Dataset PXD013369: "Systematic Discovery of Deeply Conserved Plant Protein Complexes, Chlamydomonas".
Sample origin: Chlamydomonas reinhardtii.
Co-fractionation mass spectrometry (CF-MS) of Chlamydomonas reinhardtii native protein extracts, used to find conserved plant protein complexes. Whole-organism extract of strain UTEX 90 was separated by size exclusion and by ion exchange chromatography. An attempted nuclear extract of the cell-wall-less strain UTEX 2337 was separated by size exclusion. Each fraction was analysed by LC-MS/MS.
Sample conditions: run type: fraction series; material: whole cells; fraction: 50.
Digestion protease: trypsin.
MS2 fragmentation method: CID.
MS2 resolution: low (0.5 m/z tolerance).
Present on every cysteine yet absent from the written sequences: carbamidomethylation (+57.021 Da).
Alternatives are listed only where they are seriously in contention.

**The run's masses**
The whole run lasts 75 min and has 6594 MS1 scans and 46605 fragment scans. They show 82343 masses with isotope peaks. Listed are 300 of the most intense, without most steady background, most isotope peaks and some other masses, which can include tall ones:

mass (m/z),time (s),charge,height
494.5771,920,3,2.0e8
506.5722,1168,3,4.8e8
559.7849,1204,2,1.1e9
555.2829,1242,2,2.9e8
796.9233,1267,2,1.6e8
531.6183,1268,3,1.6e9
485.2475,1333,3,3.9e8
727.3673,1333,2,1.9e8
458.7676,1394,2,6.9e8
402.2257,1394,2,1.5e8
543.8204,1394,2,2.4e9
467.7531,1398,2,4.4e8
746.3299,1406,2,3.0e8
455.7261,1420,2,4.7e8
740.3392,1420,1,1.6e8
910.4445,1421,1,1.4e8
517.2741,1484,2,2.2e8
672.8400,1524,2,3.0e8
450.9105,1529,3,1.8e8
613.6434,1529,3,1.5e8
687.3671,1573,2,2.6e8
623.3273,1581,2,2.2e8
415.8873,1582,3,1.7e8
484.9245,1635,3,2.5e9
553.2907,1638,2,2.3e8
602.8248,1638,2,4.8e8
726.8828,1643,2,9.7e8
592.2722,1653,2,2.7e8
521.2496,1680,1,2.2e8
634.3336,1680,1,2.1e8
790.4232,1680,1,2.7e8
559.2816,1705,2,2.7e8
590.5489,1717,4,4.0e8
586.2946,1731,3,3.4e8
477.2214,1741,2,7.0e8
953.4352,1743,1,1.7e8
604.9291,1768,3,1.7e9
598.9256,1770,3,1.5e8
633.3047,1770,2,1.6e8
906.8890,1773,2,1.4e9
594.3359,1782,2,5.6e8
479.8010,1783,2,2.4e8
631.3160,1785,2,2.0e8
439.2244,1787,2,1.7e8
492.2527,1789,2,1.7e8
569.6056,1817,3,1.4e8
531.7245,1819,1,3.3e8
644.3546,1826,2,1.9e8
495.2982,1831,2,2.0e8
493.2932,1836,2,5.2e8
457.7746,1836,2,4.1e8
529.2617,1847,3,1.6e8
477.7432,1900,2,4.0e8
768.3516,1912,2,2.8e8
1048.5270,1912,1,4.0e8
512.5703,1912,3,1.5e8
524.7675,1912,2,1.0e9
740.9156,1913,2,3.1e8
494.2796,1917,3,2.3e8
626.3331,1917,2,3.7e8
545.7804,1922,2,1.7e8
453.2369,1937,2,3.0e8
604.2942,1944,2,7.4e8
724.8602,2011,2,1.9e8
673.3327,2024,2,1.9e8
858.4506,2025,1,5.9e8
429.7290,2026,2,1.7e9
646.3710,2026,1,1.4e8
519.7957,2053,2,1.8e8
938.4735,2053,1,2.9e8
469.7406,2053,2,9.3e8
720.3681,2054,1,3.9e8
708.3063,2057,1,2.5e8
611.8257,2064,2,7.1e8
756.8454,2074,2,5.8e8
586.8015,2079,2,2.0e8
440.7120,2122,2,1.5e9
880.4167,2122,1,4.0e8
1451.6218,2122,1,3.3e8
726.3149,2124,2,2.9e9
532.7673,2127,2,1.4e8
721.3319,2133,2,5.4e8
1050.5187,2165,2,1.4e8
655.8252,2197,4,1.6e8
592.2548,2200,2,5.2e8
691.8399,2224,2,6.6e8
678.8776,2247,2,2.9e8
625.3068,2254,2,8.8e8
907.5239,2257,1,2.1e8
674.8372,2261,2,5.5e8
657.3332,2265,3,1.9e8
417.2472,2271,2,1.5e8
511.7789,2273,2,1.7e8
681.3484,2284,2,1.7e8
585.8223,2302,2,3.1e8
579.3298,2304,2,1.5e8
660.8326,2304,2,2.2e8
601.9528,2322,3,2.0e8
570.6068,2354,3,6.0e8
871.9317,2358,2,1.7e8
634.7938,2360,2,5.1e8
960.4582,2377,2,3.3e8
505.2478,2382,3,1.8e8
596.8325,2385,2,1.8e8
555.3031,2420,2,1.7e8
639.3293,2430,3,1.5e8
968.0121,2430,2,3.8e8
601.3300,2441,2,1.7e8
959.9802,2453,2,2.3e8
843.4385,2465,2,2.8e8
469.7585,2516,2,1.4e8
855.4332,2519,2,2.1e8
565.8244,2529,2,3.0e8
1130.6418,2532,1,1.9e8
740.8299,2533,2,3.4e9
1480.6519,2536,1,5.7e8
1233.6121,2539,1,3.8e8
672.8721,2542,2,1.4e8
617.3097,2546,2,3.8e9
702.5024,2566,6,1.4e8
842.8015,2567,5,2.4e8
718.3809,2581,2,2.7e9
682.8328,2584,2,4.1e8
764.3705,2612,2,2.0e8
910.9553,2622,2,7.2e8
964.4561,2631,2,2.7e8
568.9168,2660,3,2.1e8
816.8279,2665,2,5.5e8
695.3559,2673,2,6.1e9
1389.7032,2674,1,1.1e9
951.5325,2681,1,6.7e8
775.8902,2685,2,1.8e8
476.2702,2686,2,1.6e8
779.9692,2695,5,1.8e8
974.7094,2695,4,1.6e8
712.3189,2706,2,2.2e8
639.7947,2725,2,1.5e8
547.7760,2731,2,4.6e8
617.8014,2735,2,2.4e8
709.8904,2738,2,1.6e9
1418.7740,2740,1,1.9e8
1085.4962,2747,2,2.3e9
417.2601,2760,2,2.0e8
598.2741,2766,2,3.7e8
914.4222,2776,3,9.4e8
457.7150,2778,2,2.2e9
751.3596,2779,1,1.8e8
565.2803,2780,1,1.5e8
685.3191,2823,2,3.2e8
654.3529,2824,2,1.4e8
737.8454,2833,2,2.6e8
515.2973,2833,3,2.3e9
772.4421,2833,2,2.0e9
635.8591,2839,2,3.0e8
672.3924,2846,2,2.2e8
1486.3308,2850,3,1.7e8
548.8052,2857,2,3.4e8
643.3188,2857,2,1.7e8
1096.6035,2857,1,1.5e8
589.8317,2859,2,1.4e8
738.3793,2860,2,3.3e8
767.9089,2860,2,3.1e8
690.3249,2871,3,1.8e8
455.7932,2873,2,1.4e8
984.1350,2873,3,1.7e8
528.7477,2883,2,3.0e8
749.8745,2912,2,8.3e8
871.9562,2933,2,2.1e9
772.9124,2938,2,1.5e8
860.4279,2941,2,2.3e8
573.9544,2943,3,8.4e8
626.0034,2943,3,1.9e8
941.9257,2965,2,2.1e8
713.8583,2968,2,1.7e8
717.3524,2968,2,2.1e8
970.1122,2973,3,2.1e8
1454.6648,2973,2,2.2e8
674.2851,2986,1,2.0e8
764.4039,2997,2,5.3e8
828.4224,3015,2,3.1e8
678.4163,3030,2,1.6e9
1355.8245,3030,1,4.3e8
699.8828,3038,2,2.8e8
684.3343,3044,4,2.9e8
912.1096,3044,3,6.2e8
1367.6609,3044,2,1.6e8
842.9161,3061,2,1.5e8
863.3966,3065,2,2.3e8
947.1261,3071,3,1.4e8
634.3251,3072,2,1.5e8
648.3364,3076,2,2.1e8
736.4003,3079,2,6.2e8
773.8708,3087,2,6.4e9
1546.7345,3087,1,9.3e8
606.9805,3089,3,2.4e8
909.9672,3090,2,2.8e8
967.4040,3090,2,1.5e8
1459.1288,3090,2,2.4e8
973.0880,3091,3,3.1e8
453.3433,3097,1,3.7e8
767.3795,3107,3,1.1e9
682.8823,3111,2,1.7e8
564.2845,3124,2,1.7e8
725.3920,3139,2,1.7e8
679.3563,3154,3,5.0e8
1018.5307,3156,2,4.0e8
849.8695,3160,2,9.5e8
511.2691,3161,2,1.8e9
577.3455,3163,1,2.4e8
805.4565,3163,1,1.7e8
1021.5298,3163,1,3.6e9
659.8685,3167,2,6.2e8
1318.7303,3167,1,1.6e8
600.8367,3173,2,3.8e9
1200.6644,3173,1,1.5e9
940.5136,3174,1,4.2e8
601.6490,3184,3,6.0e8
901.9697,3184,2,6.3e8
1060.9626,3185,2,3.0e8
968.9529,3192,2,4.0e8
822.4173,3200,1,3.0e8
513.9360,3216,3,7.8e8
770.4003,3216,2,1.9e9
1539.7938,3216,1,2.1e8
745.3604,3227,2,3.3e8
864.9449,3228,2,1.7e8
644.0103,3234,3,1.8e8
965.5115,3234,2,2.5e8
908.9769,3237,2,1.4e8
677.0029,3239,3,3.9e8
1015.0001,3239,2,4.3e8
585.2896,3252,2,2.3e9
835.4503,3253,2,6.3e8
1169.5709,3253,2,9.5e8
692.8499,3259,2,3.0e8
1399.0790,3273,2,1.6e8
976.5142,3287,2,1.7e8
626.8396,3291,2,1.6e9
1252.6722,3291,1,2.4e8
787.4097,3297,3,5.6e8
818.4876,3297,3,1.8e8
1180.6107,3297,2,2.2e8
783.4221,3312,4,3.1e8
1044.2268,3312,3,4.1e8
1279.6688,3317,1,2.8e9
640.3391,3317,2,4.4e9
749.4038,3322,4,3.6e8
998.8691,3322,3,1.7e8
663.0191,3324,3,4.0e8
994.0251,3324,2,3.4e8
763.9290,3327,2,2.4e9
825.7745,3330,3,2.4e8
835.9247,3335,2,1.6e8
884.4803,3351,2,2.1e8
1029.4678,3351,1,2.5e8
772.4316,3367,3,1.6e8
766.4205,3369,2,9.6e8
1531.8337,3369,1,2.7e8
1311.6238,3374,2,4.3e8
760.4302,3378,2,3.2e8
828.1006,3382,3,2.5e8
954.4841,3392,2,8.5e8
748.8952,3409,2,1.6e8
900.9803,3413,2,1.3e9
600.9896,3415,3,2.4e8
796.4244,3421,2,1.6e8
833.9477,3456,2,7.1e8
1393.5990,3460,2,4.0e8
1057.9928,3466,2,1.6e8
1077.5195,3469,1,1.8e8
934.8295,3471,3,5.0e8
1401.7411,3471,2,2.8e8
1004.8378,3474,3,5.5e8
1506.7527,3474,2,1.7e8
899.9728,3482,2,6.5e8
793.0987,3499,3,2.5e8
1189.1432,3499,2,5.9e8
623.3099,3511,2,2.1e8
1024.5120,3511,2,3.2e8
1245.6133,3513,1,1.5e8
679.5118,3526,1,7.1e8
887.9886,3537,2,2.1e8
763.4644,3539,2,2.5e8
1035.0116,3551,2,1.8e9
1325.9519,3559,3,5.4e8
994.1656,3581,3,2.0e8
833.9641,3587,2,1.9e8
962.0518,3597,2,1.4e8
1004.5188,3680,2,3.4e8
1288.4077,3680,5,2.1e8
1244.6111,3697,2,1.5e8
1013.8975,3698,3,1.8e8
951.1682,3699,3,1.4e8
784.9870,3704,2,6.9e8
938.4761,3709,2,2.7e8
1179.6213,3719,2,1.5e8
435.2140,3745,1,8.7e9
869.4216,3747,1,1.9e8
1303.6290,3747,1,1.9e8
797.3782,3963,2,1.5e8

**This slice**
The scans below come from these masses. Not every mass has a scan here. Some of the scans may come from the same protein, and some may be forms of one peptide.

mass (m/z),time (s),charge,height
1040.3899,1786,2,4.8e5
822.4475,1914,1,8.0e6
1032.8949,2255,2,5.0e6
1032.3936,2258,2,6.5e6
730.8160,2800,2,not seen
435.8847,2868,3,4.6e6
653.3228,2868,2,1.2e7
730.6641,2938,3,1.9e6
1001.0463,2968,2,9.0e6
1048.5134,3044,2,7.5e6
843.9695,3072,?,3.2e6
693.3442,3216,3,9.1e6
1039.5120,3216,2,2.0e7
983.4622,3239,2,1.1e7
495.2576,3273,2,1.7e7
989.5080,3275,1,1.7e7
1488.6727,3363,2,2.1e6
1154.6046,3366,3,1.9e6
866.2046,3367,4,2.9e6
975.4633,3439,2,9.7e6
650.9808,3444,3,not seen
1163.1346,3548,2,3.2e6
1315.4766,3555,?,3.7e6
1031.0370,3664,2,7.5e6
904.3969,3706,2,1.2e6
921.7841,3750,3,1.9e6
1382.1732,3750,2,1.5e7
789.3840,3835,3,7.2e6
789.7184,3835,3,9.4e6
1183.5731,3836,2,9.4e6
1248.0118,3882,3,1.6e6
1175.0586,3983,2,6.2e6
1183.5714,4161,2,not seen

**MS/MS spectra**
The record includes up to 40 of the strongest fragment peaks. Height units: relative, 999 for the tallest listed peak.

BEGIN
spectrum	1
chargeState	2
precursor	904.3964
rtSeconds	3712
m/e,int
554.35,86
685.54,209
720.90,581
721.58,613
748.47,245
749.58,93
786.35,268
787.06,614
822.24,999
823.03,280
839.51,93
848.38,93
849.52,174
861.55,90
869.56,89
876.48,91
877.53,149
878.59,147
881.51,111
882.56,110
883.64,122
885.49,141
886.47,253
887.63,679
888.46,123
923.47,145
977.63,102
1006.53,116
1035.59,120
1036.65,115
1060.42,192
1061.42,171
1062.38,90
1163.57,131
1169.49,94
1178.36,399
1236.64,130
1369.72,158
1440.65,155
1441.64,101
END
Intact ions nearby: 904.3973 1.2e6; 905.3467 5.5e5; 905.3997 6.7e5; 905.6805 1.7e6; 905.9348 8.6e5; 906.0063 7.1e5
Peptide call: QGSYAAAVEEYAEAMAF [high, 90%]
From: Uncharacterized protein (CHLRE_12g527850v5, A8J5C3)
Peak identities:
y9 1060.42
b8 748.47
b9 877.53
b10 1006.53
b11 1169.49
b13 1369.72
b14 1440.65
a9 849.52
b8 13C 749.58
b14 13C 1441.64

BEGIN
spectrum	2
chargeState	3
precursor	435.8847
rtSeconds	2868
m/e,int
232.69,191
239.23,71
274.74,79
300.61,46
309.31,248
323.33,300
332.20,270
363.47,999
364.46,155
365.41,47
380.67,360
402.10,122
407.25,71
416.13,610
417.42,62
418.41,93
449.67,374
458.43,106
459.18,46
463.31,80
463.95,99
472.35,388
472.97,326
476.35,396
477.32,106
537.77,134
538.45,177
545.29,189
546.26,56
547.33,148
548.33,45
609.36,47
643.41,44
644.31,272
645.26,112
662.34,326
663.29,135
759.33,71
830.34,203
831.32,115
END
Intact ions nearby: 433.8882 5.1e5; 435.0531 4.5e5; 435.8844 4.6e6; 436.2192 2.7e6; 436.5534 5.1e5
Peptide call: CRDLVDAIMGR [very high, 99%]
From: Uncharacterized protein (CHLRE_12g527850v5, A8J5C3)
Peak identities:
y4 476.35
y5 547.33
y6 662.34
b4 545.29
b5 644.31
b6 759.33
b6^2 380.67
b7 830.34
b7^2 416.13
b8^2 472.35
b9^2 537.77
b8-18^2 463.31
y4 13C 477.32
b4 13C 546.26
y5 13C 548.33
b5 13C 645.26
y6 13C 663.29
b7 13C 831.32

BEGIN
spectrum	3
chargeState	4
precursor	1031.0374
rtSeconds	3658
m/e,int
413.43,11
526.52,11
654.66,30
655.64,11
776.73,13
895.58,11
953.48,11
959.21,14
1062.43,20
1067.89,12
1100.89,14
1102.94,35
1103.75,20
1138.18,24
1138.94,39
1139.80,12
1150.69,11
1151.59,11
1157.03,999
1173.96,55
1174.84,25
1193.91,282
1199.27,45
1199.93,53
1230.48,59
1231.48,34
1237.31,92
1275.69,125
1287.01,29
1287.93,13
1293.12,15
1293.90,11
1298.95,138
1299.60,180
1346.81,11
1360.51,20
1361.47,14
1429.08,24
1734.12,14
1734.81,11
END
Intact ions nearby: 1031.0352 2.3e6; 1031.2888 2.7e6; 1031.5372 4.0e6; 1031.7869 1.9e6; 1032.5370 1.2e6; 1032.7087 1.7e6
Peptide call: ILADLQPADVEVHFIIAACENMVAGAGLRPGDILTSASGK with an M+1 precursor [high, 85%] / something else [very low, 15%]
From: Cytosol aminopeptidase domain-containing protein (CHLRE_01g007700v5, A0A2K3E592)
Peak identities:
y22^2 1102.94
y23^2 1138.18
y24^2 1173.96
y25^2 1230.48
y26^2 1287.01
y27^2 1360.51
y28^2 1429.08
y35^3 1199.27
y38^3 1298.95
b23^2 1275.69

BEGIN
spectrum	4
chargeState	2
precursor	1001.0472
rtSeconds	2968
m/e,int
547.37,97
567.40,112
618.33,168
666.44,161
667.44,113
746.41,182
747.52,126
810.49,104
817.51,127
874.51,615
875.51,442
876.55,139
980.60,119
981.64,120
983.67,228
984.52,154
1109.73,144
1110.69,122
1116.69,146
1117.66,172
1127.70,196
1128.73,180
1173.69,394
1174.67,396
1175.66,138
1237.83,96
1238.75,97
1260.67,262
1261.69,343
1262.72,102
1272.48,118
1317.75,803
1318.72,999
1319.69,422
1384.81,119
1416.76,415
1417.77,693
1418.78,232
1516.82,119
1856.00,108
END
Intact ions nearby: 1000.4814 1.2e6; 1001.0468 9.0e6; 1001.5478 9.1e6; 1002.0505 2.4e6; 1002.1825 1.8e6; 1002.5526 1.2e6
Peptide call: LASLTVVGSGLEGAQADTAIK [very high, 99%]
From: Cytosol aminopeptidase domain-containing protein (CHLRE_01g007700v5, A0A2K3E592)
Peak identities:
y5 547.37
y6 618.33
y7 746.41
y8 817.51
y9 874.51
y11 1116.69
y12 1173.69
y13 1260.67
y14 1317.75
y15 1416.76
b12 1127.70
b6-18 567.40
b7-18 666.44
b9-18 810.49
b11-18 980.60
b12-18 1109.73
y9 13C 875.51
b12-18 13C 1110.69

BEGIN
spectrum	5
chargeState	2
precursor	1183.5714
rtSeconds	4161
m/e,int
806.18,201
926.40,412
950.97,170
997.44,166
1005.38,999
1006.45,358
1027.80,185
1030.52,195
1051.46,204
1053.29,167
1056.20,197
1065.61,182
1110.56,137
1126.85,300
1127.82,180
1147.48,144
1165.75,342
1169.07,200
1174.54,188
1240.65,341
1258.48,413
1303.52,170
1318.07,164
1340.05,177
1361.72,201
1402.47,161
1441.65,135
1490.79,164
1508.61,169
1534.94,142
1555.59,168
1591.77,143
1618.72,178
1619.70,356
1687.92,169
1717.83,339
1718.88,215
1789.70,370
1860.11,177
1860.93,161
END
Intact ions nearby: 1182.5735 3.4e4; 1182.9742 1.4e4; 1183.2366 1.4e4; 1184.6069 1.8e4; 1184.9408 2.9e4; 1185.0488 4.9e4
Peptide call: QGSYAAAVEEYAEAMAFAVFLK [high, 90%]
From: Uncharacterized protein (CHLRE_12g527850v5, A8J5C3)
Peak identities:
y8 926.40
y9 997.44
y10 1126.85
y14 1618.72
y15 1717.83
y17 1860.11
b12 1240.65
b17 1789.70
prec-18^2 1174.54
y10 13C 1127.82
y15 13C 1718.88

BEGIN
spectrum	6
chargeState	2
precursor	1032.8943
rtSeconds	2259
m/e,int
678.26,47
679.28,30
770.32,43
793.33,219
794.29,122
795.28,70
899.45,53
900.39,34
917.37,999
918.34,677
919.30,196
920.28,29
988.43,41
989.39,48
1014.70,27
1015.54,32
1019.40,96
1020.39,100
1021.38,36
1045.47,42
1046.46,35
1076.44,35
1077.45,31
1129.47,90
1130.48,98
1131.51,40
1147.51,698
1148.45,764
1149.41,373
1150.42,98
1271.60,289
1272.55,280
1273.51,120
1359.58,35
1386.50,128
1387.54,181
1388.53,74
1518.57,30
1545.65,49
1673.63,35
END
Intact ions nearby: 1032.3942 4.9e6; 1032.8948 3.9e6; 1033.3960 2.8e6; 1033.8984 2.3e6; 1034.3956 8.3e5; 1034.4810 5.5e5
Peptide call: MASEGAMDPEGAPGGGEGADEE with an M+1 precursor [low, 60%] / something else [low, 40%]
From: Uncharacterized protein (CHLRE_12g527850v5, A8J5C3), if the peptide is right
Peak identities:
y10 917.37
y11 988.43
y12 1045.47
y14 1271.60
y15 1386.50
b7 678.26
b8 793.33
b10 1019.40
b11 1076.44
b12 1147.51
y10-18 899.45
b12-18 1129.47
b12-17 1130.48
a16 1387.54
b8 13C 794.29
y10 13C 918.34
y12 13C 1046.46
b12-17 13C 1131.51
y14 13C 1272.55

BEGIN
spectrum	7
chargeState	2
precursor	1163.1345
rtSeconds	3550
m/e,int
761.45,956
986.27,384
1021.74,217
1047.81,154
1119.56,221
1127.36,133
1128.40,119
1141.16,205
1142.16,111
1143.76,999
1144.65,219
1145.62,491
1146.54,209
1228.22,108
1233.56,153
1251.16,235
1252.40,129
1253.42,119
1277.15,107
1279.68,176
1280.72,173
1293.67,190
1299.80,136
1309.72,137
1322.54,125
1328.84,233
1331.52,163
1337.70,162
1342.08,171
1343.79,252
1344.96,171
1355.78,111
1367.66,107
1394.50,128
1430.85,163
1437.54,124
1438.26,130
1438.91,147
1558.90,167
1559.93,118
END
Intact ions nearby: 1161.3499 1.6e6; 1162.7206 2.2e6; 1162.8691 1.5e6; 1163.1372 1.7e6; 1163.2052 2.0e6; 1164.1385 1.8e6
Peptide call: LAVAPEWGASPFQALGAGVATLAK [low, 60%] / something else [low, 40%]
From: Cytosol aminopeptidase domain-containing protein (CHLRE_01g007700v5, A0A2K3E592), if the peptide is right
Peak identities:
y14 1343.79
y15 1430.85
y17 1558.90
y20^2 986.27
y21^2 1021.74
b13-17 1337.70
y14 13C 1344.96
y17 13C 1559.93

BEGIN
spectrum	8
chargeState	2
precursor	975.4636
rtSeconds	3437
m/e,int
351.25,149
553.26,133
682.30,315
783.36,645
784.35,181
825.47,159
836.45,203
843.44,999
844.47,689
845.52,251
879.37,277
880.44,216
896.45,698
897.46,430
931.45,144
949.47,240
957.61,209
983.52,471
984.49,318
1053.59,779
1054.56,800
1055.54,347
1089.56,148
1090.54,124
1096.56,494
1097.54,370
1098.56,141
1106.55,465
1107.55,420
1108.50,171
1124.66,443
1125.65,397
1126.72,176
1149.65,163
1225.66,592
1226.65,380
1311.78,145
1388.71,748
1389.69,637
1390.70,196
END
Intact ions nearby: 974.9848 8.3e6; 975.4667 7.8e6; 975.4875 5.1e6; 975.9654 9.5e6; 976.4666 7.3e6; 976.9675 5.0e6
Peptide call: MESTLYELSLTEAMGFK [very high, 99%]
From: Uncharacterized protein (CHLRE_12g527850v5, A8J5C3)
Peak identities:
y3 351.25
y5 553.26
y6 682.30
y7 783.36
y8 896.45
y9 983.52
y10 1096.56
y11 1225.66
y12 1388.71
b9 1054.56
y8-17 879.37
b8-18 949.47
b10-18 1149.65
b7-18 or y15-18^2 836.45
y7 13C 784.35
y8 13C 897.46
y9 13C 984.49
b9 13C 1055.54
y10 13C 1097.54
y11 13C 1226.65
y12 13C 1389.69

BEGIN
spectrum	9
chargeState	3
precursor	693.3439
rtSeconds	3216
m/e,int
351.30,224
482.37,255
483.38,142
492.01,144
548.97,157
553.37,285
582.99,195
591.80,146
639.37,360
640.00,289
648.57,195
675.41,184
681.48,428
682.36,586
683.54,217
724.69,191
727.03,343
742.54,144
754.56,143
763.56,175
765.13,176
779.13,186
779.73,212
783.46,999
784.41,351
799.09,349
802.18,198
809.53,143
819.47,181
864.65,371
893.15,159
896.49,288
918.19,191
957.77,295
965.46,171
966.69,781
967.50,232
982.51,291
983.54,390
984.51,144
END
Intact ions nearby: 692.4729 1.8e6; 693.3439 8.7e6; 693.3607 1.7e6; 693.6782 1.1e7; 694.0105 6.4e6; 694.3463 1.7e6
Relative to scan 8, this peptide measures about 128.10 Da heavier. Shared peaks include that scan's y3, y5, y6, y7, y8 and y9.
Peptide call: KMESTLYELSLTEAMGFK [very high, 99%]
From: Uncharacterized protein (CHLRE_12g527850v5, A8J5C3)
Peak identities:
y3 351.30
y4 482.37
y5 553.37
y6 682.36
y7 783.46
y8 896.49
y9 983.54
y10^2 548.97
y14^2 802.18
b8 982.51
b8^2 492.01
b10^2 591.80
b11^2 648.57
b13^2 763.56
b14^2 799.09
b15^2 864.65
b16^2 893.15
b17^2 966.69
y13-18^2 742.54
b8-17 965.46
b10-18^2 582.99
b11-18^2 639.37
b13-18^2 754.56
b17-18^2 957.77
y6 13C 683.54
y7 13C 784.41
y9 13C 984.51

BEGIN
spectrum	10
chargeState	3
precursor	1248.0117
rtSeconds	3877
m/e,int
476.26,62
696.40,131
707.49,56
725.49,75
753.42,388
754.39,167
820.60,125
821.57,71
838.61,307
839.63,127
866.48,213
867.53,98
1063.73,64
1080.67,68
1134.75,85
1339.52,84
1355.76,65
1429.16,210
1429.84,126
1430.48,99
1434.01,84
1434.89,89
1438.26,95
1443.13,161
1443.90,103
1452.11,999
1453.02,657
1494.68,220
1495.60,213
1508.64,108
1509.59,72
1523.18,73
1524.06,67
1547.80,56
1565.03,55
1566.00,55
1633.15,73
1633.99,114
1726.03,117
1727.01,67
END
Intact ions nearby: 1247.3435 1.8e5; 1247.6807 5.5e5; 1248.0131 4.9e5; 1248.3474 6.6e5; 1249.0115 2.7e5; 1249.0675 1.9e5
Peptide call: TAAVGLVLLPGAAPAADVAETALAQITSSTLLGGYEATR with an M+2 precursor [moderate, 80%] / TAAVGLVLLPGAAPAADVAETALAQ(deam)ITSSTLLGGYEATR with an M+1 precursor [very low, 5%]
The extra dalton could be deamidation or an isotope peak.
From: Cytosol aminopeptidase domain-containing protein (CHLRE_01g007700v5, A0A2K3E592)
Peak identities for the first candidate:
y4 476.26
y6 696.40
y7 753.42
y8 866.48
y10 1080.67
y13 1355.76
y27^2 1339.52
y30^2 1452.11
y31^2 1508.64
y32^2 1565.03
b8 725.49
b9 838.61
b12 1063.73
b13 1134.75
b31^2 1438.26
b32^2 1494.68
b33^2 1523.18
b35^2 1633.15
b8-18 707.49
b9-18 820.60
y7 13C 754.39
b9-18 13C 821.57
b9 13C 839.63
y8 13C 867.53

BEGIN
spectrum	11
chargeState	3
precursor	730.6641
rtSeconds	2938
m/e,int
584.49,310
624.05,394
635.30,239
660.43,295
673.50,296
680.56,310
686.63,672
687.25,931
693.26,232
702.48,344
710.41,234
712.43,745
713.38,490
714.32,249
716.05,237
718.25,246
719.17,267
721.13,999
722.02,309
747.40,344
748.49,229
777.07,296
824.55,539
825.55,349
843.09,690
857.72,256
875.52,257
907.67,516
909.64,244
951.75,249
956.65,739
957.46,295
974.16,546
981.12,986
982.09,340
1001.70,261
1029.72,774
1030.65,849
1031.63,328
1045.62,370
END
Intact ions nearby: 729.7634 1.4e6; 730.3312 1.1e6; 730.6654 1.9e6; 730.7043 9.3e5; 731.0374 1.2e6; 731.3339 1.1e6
Peptide call: MPFETDYSDDLKSPVADMK with an M+1 precursor [very high, 99%]
From: Cytosol aminopeptidase domain-containing protein (CHLRE_01g007700v5, A0A2K3E592)
Peak identities:
y6 660.43
y7 747.40
y8 875.52
y15^2 843.09
y16^2 907.67
y17^2 981.12
y18^2 1029.72
b17^2 956.65
a6 693.26

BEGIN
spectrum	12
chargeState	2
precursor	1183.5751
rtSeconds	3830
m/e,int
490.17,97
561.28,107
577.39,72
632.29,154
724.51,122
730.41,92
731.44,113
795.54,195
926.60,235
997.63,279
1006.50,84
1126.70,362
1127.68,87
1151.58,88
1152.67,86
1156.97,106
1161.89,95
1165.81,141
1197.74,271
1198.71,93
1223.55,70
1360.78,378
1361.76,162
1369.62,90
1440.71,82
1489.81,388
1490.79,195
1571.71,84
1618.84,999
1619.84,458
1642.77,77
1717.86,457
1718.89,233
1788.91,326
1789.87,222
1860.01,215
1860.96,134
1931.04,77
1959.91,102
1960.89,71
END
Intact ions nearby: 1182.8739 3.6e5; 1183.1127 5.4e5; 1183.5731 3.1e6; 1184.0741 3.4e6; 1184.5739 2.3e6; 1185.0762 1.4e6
The same precursor as scan 5, but 6 min earlier. Recurring here: that scan's b17, y8, y9, y10, y14, y15 and y17.
Peptide call: QGSYAAAVEEYAEAMAFAVFLK [very high, 99%]
From: Uncharacterized protein (CHLRE_12g527850v5, A8J5C3)
Peak identities:
y5 577.39
y6 724.51
y7 795.54
y8 926.60
y9 997.63
y10 1126.70
y11 1197.74
y12 1360.78
y13 1489.81
y14 1618.84
y15 1717.86
y16 1788.91
y17 1860.01
y18 1931.04
b10 1006.50
b13 1369.62
b14 1440.71
b15 1571.71
b16 1642.77
b17 1789.87
b19 1959.91
b5-17 490.17
b6-17 561.28
b7-17 632.29
b8-18 730.41
b8-17 731.44
b11-18 1151.58
b12-17 1223.55
y10 13C 1127.68
y11 13C 1198.71
y12 13C 1361.76
y13 13C 1490.79
y14 13C 1619.84
y15 13C 1718.89
b19 13C 1960.89

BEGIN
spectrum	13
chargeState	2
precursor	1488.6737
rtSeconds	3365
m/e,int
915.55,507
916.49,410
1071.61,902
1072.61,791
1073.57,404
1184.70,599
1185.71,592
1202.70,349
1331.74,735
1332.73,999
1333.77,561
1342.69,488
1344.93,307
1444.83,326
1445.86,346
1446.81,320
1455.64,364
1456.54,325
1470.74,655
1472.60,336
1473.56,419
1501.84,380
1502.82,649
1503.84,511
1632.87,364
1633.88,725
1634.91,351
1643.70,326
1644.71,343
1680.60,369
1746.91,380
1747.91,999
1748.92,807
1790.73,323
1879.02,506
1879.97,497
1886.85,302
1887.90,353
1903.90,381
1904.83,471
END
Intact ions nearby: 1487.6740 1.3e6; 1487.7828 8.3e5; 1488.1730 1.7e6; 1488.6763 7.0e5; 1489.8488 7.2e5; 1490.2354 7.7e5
Peptide call: VYEQSECEAMN(deam)MGLFLGVSEASAEPPK with an M+2 precursor [high, 85%] / something else [very low, 15%]
From: Cytosol aminopeptidase domain-containing protein (CHLRE_01g007700v5, A0A2K3E592)
Peak identities:
y9 915.55
y11 1071.61
y12 1184.70
y13 1331.74
y14 1444.83
y15 1501.84
y16 1632.87
y17 1747.91
y18 1879.02
b11 1342.69
b12 1473.56
b14 1643.70
b15 1790.73
b16 1903.90
b12-18 1455.64
y14 13C 1445.86
b12-18 13C 1456.54
b14 13C 1644.71
y17 13C 1748.92
y18 13C 1879.97
b16 13C 1904.83

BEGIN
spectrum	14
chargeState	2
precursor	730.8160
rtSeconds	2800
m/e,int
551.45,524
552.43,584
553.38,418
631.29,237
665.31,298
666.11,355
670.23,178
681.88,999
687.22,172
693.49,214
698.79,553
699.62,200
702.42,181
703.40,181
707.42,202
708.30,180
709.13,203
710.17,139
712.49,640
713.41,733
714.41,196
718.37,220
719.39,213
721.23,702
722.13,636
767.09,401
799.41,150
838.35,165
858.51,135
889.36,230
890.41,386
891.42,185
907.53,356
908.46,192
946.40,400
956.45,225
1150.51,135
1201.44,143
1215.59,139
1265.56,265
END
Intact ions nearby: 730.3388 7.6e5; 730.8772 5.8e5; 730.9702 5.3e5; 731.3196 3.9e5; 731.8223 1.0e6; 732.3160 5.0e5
Peptide call: MPFETDYSDDLK [high, 90%]
From: Cytosol aminopeptidase domain-containing protein (CHLRE_01g007700v5, A0A2K3E592)
Peak identities:
y8 956.45
y11^2 665.31
b6 721.23
b10 1201.44
y7-17 838.35
y10-17 1215.59

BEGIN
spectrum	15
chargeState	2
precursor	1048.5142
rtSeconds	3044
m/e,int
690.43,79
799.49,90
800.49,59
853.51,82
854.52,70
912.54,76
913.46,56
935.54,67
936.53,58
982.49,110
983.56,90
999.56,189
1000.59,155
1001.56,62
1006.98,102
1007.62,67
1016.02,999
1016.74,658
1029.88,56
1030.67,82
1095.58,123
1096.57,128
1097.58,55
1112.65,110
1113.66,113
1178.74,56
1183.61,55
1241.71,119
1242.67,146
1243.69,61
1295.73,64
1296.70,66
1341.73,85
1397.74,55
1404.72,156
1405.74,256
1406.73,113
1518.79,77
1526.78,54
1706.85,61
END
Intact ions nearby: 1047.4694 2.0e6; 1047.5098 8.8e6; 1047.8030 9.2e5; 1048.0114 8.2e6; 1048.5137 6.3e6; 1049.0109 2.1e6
Peptide call: KMESTLYELSLTEAM(ox)GFK with an M+2 precursor [high, 90%]
From: Uncharacterized protein (CHLRE_12g527850v5, A8J5C3)
Peak identities:
y7 799.49
y8 912.54
y9 999.56
y10 1112.65
y11 1241.71
y12 1404.72
b6 690.43
b7 853.51
b8 982.49
b9 1095.58
b11 1295.73
y7 13C 800.49
y8 13C 913.46

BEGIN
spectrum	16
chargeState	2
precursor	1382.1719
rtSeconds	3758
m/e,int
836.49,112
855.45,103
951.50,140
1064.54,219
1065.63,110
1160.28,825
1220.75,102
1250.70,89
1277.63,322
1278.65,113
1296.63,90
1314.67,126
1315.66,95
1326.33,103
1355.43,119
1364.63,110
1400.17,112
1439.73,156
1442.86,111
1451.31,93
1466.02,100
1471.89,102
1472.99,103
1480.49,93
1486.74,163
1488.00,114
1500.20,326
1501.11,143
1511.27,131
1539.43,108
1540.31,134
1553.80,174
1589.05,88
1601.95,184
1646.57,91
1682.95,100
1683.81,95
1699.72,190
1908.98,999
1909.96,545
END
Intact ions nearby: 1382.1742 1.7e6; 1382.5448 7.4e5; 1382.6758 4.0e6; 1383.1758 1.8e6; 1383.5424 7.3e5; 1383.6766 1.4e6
Peptide call: SDELPLAEPEEYLGGVLDFTGELNR [high, 90%]
From: Uncharacterized protein (CHLRE_12g527850v5, A8J5C3)
Peak identities:
y7 836.49
y8 951.50
y9 1064.54
y11 1220.75
y12 1277.63
y14 1553.80
y15 1682.95
y17 1908.98
y21^2 1160.28
b8 855.45
b13 1486.74
b16 1699.72
y9 13C 1065.63
y12 13C 1278.65
y15 13C 1683.81
y17 13C 1909.96

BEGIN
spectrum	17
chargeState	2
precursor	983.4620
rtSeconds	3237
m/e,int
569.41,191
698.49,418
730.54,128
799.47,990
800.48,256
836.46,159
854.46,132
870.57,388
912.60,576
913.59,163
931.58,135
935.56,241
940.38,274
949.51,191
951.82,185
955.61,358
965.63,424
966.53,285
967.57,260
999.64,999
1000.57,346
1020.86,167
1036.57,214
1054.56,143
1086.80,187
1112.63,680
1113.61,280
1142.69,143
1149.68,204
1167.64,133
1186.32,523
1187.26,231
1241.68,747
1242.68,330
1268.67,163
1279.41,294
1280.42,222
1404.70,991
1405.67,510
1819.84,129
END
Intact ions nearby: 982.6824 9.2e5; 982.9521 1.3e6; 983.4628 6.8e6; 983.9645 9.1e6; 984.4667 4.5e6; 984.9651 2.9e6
Against scan 8, the neutral mass is about 16.00 Da heavier. Shared peaks include that scan's b9. Moved by the same mass: that scan's y5 to 569.41, y6 to 698.49, y7 to 799.47, y8 to 912.60, y9 to 999.64.
Peptide call: MESTLYELSLTEAM(ox)GFK [very high, 99%]
From: Uncharacterized protein (CHLRE_12g527850v5, A8J5C3)
Peak identities:
y5 569.41
y6 698.49
y7 799.47
y8 912.60
y9 999.64
y10 1112.63
y11 1241.68
y12 1404.70
b7 854.46
b8 967.57
b9 1054.56
b10 1167.64
b11 1268.67
b16 1819.84
b7-18 836.46
b8-18 949.51
b9-18 1036.57
b10-18 1149.68
y7 13C 800.48
y8 13C 913.59
y9 13C 1000.57
y10 13C 1113.61
y11 13C 1242.68
y12 13C 1405.67

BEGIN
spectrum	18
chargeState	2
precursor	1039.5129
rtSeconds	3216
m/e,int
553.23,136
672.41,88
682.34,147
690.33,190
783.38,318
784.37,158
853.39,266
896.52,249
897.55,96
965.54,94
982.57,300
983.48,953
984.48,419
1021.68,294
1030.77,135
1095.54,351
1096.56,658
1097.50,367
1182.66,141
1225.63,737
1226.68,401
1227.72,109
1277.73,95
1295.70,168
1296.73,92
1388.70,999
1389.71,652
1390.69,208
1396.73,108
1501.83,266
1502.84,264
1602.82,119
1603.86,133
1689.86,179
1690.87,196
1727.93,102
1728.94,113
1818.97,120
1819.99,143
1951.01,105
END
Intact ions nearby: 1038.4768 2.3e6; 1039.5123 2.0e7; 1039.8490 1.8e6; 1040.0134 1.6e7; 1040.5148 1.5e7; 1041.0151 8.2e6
The same neutral mass as scan 9, in a different charge state and at about the same time. Recurring here: that scan's b8, y5, y6, y7, y8 and y9.
Peptide call: KMESTLYELSLTEAMGFK [very high, 99%]
From: Uncharacterized protein (CHLRE_12g527850v5, A8J5C3)
Peak identities:
y5 553.23
y6 682.34
y7 783.38
y8 896.52
y9 983.48
y10 1096.56
y11 1225.63
y12 1388.70
y13 1501.83
y14 1602.82
y15 1689.86
y16 1818.97
b6 690.33
b7 853.39
b8 982.57
b9 1095.54
b10 1182.66
b11 1295.70
b12 1396.73
b15 1727.93
b6-18 672.41
b11-18 1277.73
b8-17 or y9-18 965.54
prec-18^2 1030.77
y7 13C 784.37
y8 13C 897.55
y9 13C 984.48
y10 13C 1097.50
y11 13C 1226.68
b11 13C 1296.73
y12 13C 1389.71
y13 13C 1502.84
y14 13C 1603.86
y15 13C 1690.87
b15 13C 1728.94
y16 13C 1819.99

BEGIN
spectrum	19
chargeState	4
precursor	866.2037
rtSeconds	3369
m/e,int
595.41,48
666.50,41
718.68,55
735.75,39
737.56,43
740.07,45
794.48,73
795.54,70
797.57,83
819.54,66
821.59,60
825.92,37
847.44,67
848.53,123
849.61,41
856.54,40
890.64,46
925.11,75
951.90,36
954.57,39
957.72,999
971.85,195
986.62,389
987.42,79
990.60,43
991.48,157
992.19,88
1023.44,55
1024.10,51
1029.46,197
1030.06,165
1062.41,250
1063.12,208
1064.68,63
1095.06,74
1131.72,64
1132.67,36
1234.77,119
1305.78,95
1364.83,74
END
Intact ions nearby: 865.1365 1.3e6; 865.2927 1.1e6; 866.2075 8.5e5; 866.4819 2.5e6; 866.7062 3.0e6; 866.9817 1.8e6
Peptide call: YLVESPPNVCTPSHLAATAAHIAAVAPEVFSLK with an M+1 precursor [high, 85%] / something else [very low, 15%]
From: Cytosol aminopeptidase domain-containing protein (CHLRE_01g007700v5, A0A2K3E592)
Peak identities:
y7 819.54
y8 890.64
y11 1131.72
y29^3 986.62
y30^3 1029.46
y13-17 1364.83
y11 13C 1132.67

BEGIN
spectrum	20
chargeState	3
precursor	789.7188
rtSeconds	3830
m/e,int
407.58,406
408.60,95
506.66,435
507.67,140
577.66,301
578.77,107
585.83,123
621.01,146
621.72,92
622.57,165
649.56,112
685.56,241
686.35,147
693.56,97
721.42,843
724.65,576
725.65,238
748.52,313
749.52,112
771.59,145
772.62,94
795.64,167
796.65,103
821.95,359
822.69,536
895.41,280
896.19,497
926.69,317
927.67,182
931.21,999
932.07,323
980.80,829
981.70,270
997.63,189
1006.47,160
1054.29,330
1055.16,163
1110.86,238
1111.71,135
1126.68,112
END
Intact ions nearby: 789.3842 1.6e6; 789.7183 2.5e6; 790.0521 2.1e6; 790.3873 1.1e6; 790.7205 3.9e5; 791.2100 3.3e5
Peptide call: QGSYAAAVEEYAEAMAFAVFLK with an M+1 precursor [very high, 98%]
From: Uncharacterized protein (CHLRE_12g527850v5, A8J5C3)
Peak identities:
y3 407.58
y4 506.66
y5 577.66
y6 724.65
y7 795.64
y8 926.69
y9 997.63
y10 1126.68
b7 649.56
b8 748.52
b10 1006.47
b12^2 621.01
b13^2 685.56
b16^2 821.95
b19^2 980.80
b20^2 1054.29
y16^2 or b17^2 895.41
b21^2 or y21-18^2 1110.86
y3 13C 408.60
y4 13C 507.67
y5 13C 578.77
y6 13C 725.65
b8 13C 749.52
y7 13C 796.65
y8 13C 927.67

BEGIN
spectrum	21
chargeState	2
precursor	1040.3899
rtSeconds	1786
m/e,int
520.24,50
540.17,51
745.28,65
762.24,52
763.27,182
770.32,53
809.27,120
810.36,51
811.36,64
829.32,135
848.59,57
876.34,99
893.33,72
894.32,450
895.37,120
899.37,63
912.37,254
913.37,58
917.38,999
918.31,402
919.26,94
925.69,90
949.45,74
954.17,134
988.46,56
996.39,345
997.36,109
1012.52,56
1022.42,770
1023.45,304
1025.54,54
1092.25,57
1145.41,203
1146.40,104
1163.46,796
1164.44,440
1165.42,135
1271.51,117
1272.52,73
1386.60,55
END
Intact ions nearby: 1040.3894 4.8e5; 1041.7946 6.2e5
Peptide call: MASEGAM(ox)DPEGAPGGGEGADEE [low, 50%] / M(ox)ASEGAMDPEGAPGGGEGADEE [low, 40%]
Positional isomers that this scan does not fully resolve.
From: Uncharacterized protein (CHLRE_12g527850v5, A8J5C3)
Peak identities for the first candidate:
y5 520.24
y8 763.27
y10 917.38
y11 988.46
y14 1271.51
y15 1386.60
b8 809.27
b12 1163.46
y8-18 745.28
y10-18 899.37
b12-18 1145.41
b8 13C 810.36
y10 13C 918.31
b12-18 13C 1146.40
b12 13C 1164.44
y14 13C 1272.52

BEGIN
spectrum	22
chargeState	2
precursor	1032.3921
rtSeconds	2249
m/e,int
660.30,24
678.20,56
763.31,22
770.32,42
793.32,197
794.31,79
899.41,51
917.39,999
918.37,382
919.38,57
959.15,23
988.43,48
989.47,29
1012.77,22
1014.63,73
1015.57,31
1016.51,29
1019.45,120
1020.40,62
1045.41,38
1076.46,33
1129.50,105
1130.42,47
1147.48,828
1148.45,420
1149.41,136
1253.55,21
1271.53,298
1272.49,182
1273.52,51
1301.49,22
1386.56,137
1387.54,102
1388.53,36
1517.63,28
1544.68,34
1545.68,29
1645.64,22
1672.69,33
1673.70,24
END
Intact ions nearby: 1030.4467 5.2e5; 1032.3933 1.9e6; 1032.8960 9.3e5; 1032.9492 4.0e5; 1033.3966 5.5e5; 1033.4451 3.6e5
Peptide call: MASEGAMDPEGAPGGGEGADEE [high, 90%]
From: Uncharacterized protein (CHLRE_12g527850v5, A8J5C3)
Peak identities:
y8 763.31
y10 917.39
y11 988.43
y12 1045.41
y14 1271.53
y15 1386.56
y16 1517.63
y18 1645.64
b7 678.20
b8 793.32
b10 1019.45
b11 1076.46
b12 1147.48
b14 1301.49
b17 1544.68
b19 1672.69
y10-18 899.41
y14-18 1253.55
b7-18 660.30
b12-18 1129.50
b8 13C 794.31
y10 13C 918.37
y11 13C 989.47
b10 13C 1020.40
b12-18 13C 1130.42
b12 13C 1148.45
y14 13C 1272.49
y15 13C 1387.54
b17 13C 1545.68
b19 13C 1673.70

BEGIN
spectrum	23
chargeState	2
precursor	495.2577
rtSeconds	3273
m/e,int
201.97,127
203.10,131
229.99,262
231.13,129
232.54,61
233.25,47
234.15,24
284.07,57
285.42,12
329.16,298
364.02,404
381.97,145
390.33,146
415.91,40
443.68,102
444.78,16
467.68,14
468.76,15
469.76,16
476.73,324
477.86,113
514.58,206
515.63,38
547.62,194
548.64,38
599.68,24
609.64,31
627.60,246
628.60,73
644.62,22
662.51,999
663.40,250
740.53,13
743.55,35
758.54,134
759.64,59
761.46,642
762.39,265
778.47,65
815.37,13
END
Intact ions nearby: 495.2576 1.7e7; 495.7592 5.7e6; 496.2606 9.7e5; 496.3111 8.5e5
Compared with scan 2, the neutral mass is about 316.13 Da lighter. Recurring here: scan 2's y4, y5 and y6. Moved by the same mass: scan 2's b6 to 443.68 (b4 here), b7 to 514.58 (b5 here).
Peptide call: DLVDAIMGR [very high, 99%]
From: Uncharacterized protein (CHLRE_12g527850v5, A8J5C3)
Peak identities:
y2 232.54
y4 476.73
y5 547.62
y6 662.51
y7 761.46
b4 443.68
b5 514.58
b6 627.60
b7 758.54
y6-18 644.62
y7-18 743.55
b6-18 609.64
a6 599.68
b4 13C 444.78
y4 13C 477.86
b5 13C 515.63
y5 13C 548.64
b6 13C 628.60
y6 13C 663.40
b7 13C 759.64
y7 13C 762.39

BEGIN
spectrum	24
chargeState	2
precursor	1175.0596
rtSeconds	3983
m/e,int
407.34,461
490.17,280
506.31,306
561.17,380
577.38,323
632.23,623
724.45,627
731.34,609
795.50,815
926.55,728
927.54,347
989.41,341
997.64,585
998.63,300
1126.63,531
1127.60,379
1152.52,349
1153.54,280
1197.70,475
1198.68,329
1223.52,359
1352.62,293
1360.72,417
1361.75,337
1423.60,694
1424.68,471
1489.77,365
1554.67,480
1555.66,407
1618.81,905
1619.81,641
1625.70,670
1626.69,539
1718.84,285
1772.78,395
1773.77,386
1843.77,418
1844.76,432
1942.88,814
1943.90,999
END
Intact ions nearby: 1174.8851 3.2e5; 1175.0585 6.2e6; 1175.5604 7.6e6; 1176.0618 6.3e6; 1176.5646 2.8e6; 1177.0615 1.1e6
Against scan 5, this peptide measures about 17.02 Da lighter. Shared peaks include that scan's y8, y9, y10 and y14. Shifted by that mass: scan 5's b12 to 1223.52, b17 to 1772.78.
Peptide call: (pyro)-QGSYAAAVEEYAEAMAFAVFLK [very high, 99%]
From: Uncharacterized protein (CHLRE_12g527850v5, A8J5C3)
Peak identities:
y3 407.34
y4 506.31
y5 577.38
y6 724.45
y7 795.50
y8 926.55
y9 997.64
y10 1126.63
y11 1197.70
y12 1360.72
y13 1489.77
y14 1618.81
b5 490.17
b6 561.17
b7 632.23
b8 731.34
b10 989.41
b11 1152.52
b12 1223.52
b13 1352.62
b14 1423.60
b15 1554.67
b16 1625.70
b17 1772.78
b18 1843.77
b19 1942.88
y8 13C 927.54
y9 13C 998.63
y10 13C 1127.60
b11 13C 1153.54
y11 13C 1198.68
y12 13C 1361.75
b14 13C 1424.68
b15 13C 1555.66
y14 13C 1619.81
b16 13C 1626.69
b17 13C 1773.77
b18 13C 1844.76
b19 13C 1943.90

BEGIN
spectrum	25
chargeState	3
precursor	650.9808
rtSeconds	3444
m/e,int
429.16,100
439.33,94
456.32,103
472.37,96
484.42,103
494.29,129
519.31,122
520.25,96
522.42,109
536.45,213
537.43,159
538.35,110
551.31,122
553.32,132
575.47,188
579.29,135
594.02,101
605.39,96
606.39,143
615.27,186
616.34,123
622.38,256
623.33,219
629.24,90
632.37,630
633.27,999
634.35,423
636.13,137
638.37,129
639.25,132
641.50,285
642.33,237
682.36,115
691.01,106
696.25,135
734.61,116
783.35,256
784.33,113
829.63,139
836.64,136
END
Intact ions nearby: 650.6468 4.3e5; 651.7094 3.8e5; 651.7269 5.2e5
Peptide call: MESTLYELSLTEAMGFK with an M+1 precursor [low, 60%] / something else [low, 40%]
From: Uncharacterized protein (CHLRE_12g527850v5, A8J5C3), if the peptide is right
Peak identities:
y5 553.32
y6 682.36
y7 783.35
b8^2 484.42
y7 13C 784.33

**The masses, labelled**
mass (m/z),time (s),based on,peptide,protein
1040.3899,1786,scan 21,MASEGAM(ox)DPEGAPGGGEGADEE (site uncertain),Uncharacterized protein (A8J5C3)
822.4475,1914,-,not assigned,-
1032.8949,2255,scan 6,MASEGAMDPEGAPGGGEGADEE with an M+1 precursor (uncertain),"Uncharacterized protein (A8J5C3), if the peptide is right"
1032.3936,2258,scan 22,MASEGAMDPEGAPGGGEGADEE,Uncharacterized protein (A8J5C3)
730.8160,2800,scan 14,MPFETDYSDDLK,Cytosol aminopeptidase domain-containing protein (A0A2K3E592)
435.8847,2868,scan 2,CRDLVDAIMGR,Uncharacterized protein (A8J5C3)
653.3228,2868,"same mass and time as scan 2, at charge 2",CRDLVDAIMGR,Uncharacterized protein (A8J5C3)
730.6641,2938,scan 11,MPFETDYSDDLKSPVADMK with an M+1 precursor,Cytosol aminopeptidase domain-containing protein (A0A2K3E592)
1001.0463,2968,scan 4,LASLTVVGSGLEGAQADTAIK,Cytosol aminopeptidase domain-containing protein (A0A2K3E592)
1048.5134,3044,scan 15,KMESTLYELSLTEAM(ox)GFK with an M+2 precursor,Uncharacterized protein (A8J5C3)
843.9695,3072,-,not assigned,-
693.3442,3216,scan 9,KMESTLYELSLTEAMGFK,Uncharacterized protein (A8J5C3)
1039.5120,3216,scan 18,KMESTLYELSLTEAMGFK,Uncharacterized protein (A8J5C3)
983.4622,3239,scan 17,MESTLYELSLTEAM(ox)GFK,Uncharacterized protein (A8J5C3)
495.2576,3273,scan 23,DLVDAIMGR,Uncharacterized protein (A8J5C3)
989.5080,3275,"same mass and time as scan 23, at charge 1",DLVDAIMGR,Uncharacterized protein (A8J5C3)
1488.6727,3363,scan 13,VYEQSECEAMN(deam)MGLFLGVSEASAEPPK with an M+2 precursor,Cytosol aminopeptidase domain-containing protein (A0A2K3E592)
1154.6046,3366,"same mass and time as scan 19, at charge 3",YLVESPPNVCTPSHLAATAAHIAAVAPEVFSLK with an M+1 precursor,Cytosol aminopeptidase domain-containing protein (A0A2K3E592)
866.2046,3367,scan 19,YLVESPPNVCTPSHLAATAAHIAAVAPEVFSLK with an M+1 precursor,Cytosol aminopeptidase domain-containing protein (A0A2K3E592)
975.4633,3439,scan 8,MESTLYELSLTEAMGFK,Uncharacterized protein (A8J5C3)
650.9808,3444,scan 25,MESTLYELSLTEAMGFK with an M+1 precursor (uncertain),"Uncharacterized protein (A8J5C3), if the peptide is right"
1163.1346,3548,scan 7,LAVAPEWGASPFQALGAGVATLAK (uncertain),"Cytosol aminopeptidase domain-containing protein (A0A2K3E592), if the peptide is right"
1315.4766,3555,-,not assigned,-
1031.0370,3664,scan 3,ILADLQPADVEVHFIIAACENMVAGAGLRPGDILTSASGK with an M+1 precursor,Cytosol aminopeptidase domain-containing protein (A0A2K3E592)
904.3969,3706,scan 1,QGSYAAAVEEYAEAMAF,Uncharacterized protein (A8J5C3)
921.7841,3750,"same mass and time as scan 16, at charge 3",SDELPLAEPEEYLGGVLDFTGELNR,Uncharacterized protein (A8J5C3)
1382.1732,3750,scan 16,SDELPLAEPEEYLGGVLDFTGELNR,Uncharacterized protein (A8J5C3)
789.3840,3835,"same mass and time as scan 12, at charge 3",QGSYAAAVEEYAEAMAFAVFLK,Uncharacterized protein (A8J5C3)
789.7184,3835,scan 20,QGSYAAAVEEYAEAMAFAVFLK with an M+1 precursor,Uncharacterized protein (A8J5C3)
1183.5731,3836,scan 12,QGSYAAAVEEYAEAMAFAVFLK,Uncharacterized protein (A8J5C3)
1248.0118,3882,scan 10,TAAVGLVLLPGAAPAADVAETALAQITSSTLLGGYEATR with an M+2 precursor (uncertain),Cytosol aminopeptidase domain-containing protein (A0A2K3E592)
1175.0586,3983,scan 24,(pyro)-QGSYAAAVEEYAEAMAFAVFLK,Uncharacterized protein (A8J5C3)
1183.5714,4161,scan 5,QGSYAAAVEEYAEAMAFAVFLK,Uncharacterized protein (A8J5C3)

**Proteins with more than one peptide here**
- Scans 1, 2, 5, 8, 9, 12, 15, 16, 17, 18, 20, 21, 22, 23 and 24: 8 peptides of Uncharacterized protein (CHLRE_12g527850v5, A8J5C3). These scans cover residues 149-170, 177-201, 218-228 and 252-291 of its 291 residues. Scans 6 and 25 may belong here too.
- Scans 3, 4, 10, 11, 13, 14 and 19: 7 peptides of Cytosol aminopeptidase domain-containing protein (CHLRE_01g007700v5, A0A2K3E592). These scans cover residues 214-252, 264-284, 298-357, 417-456 and 533-551 of its 617 residues. Scan 7 may belong here too.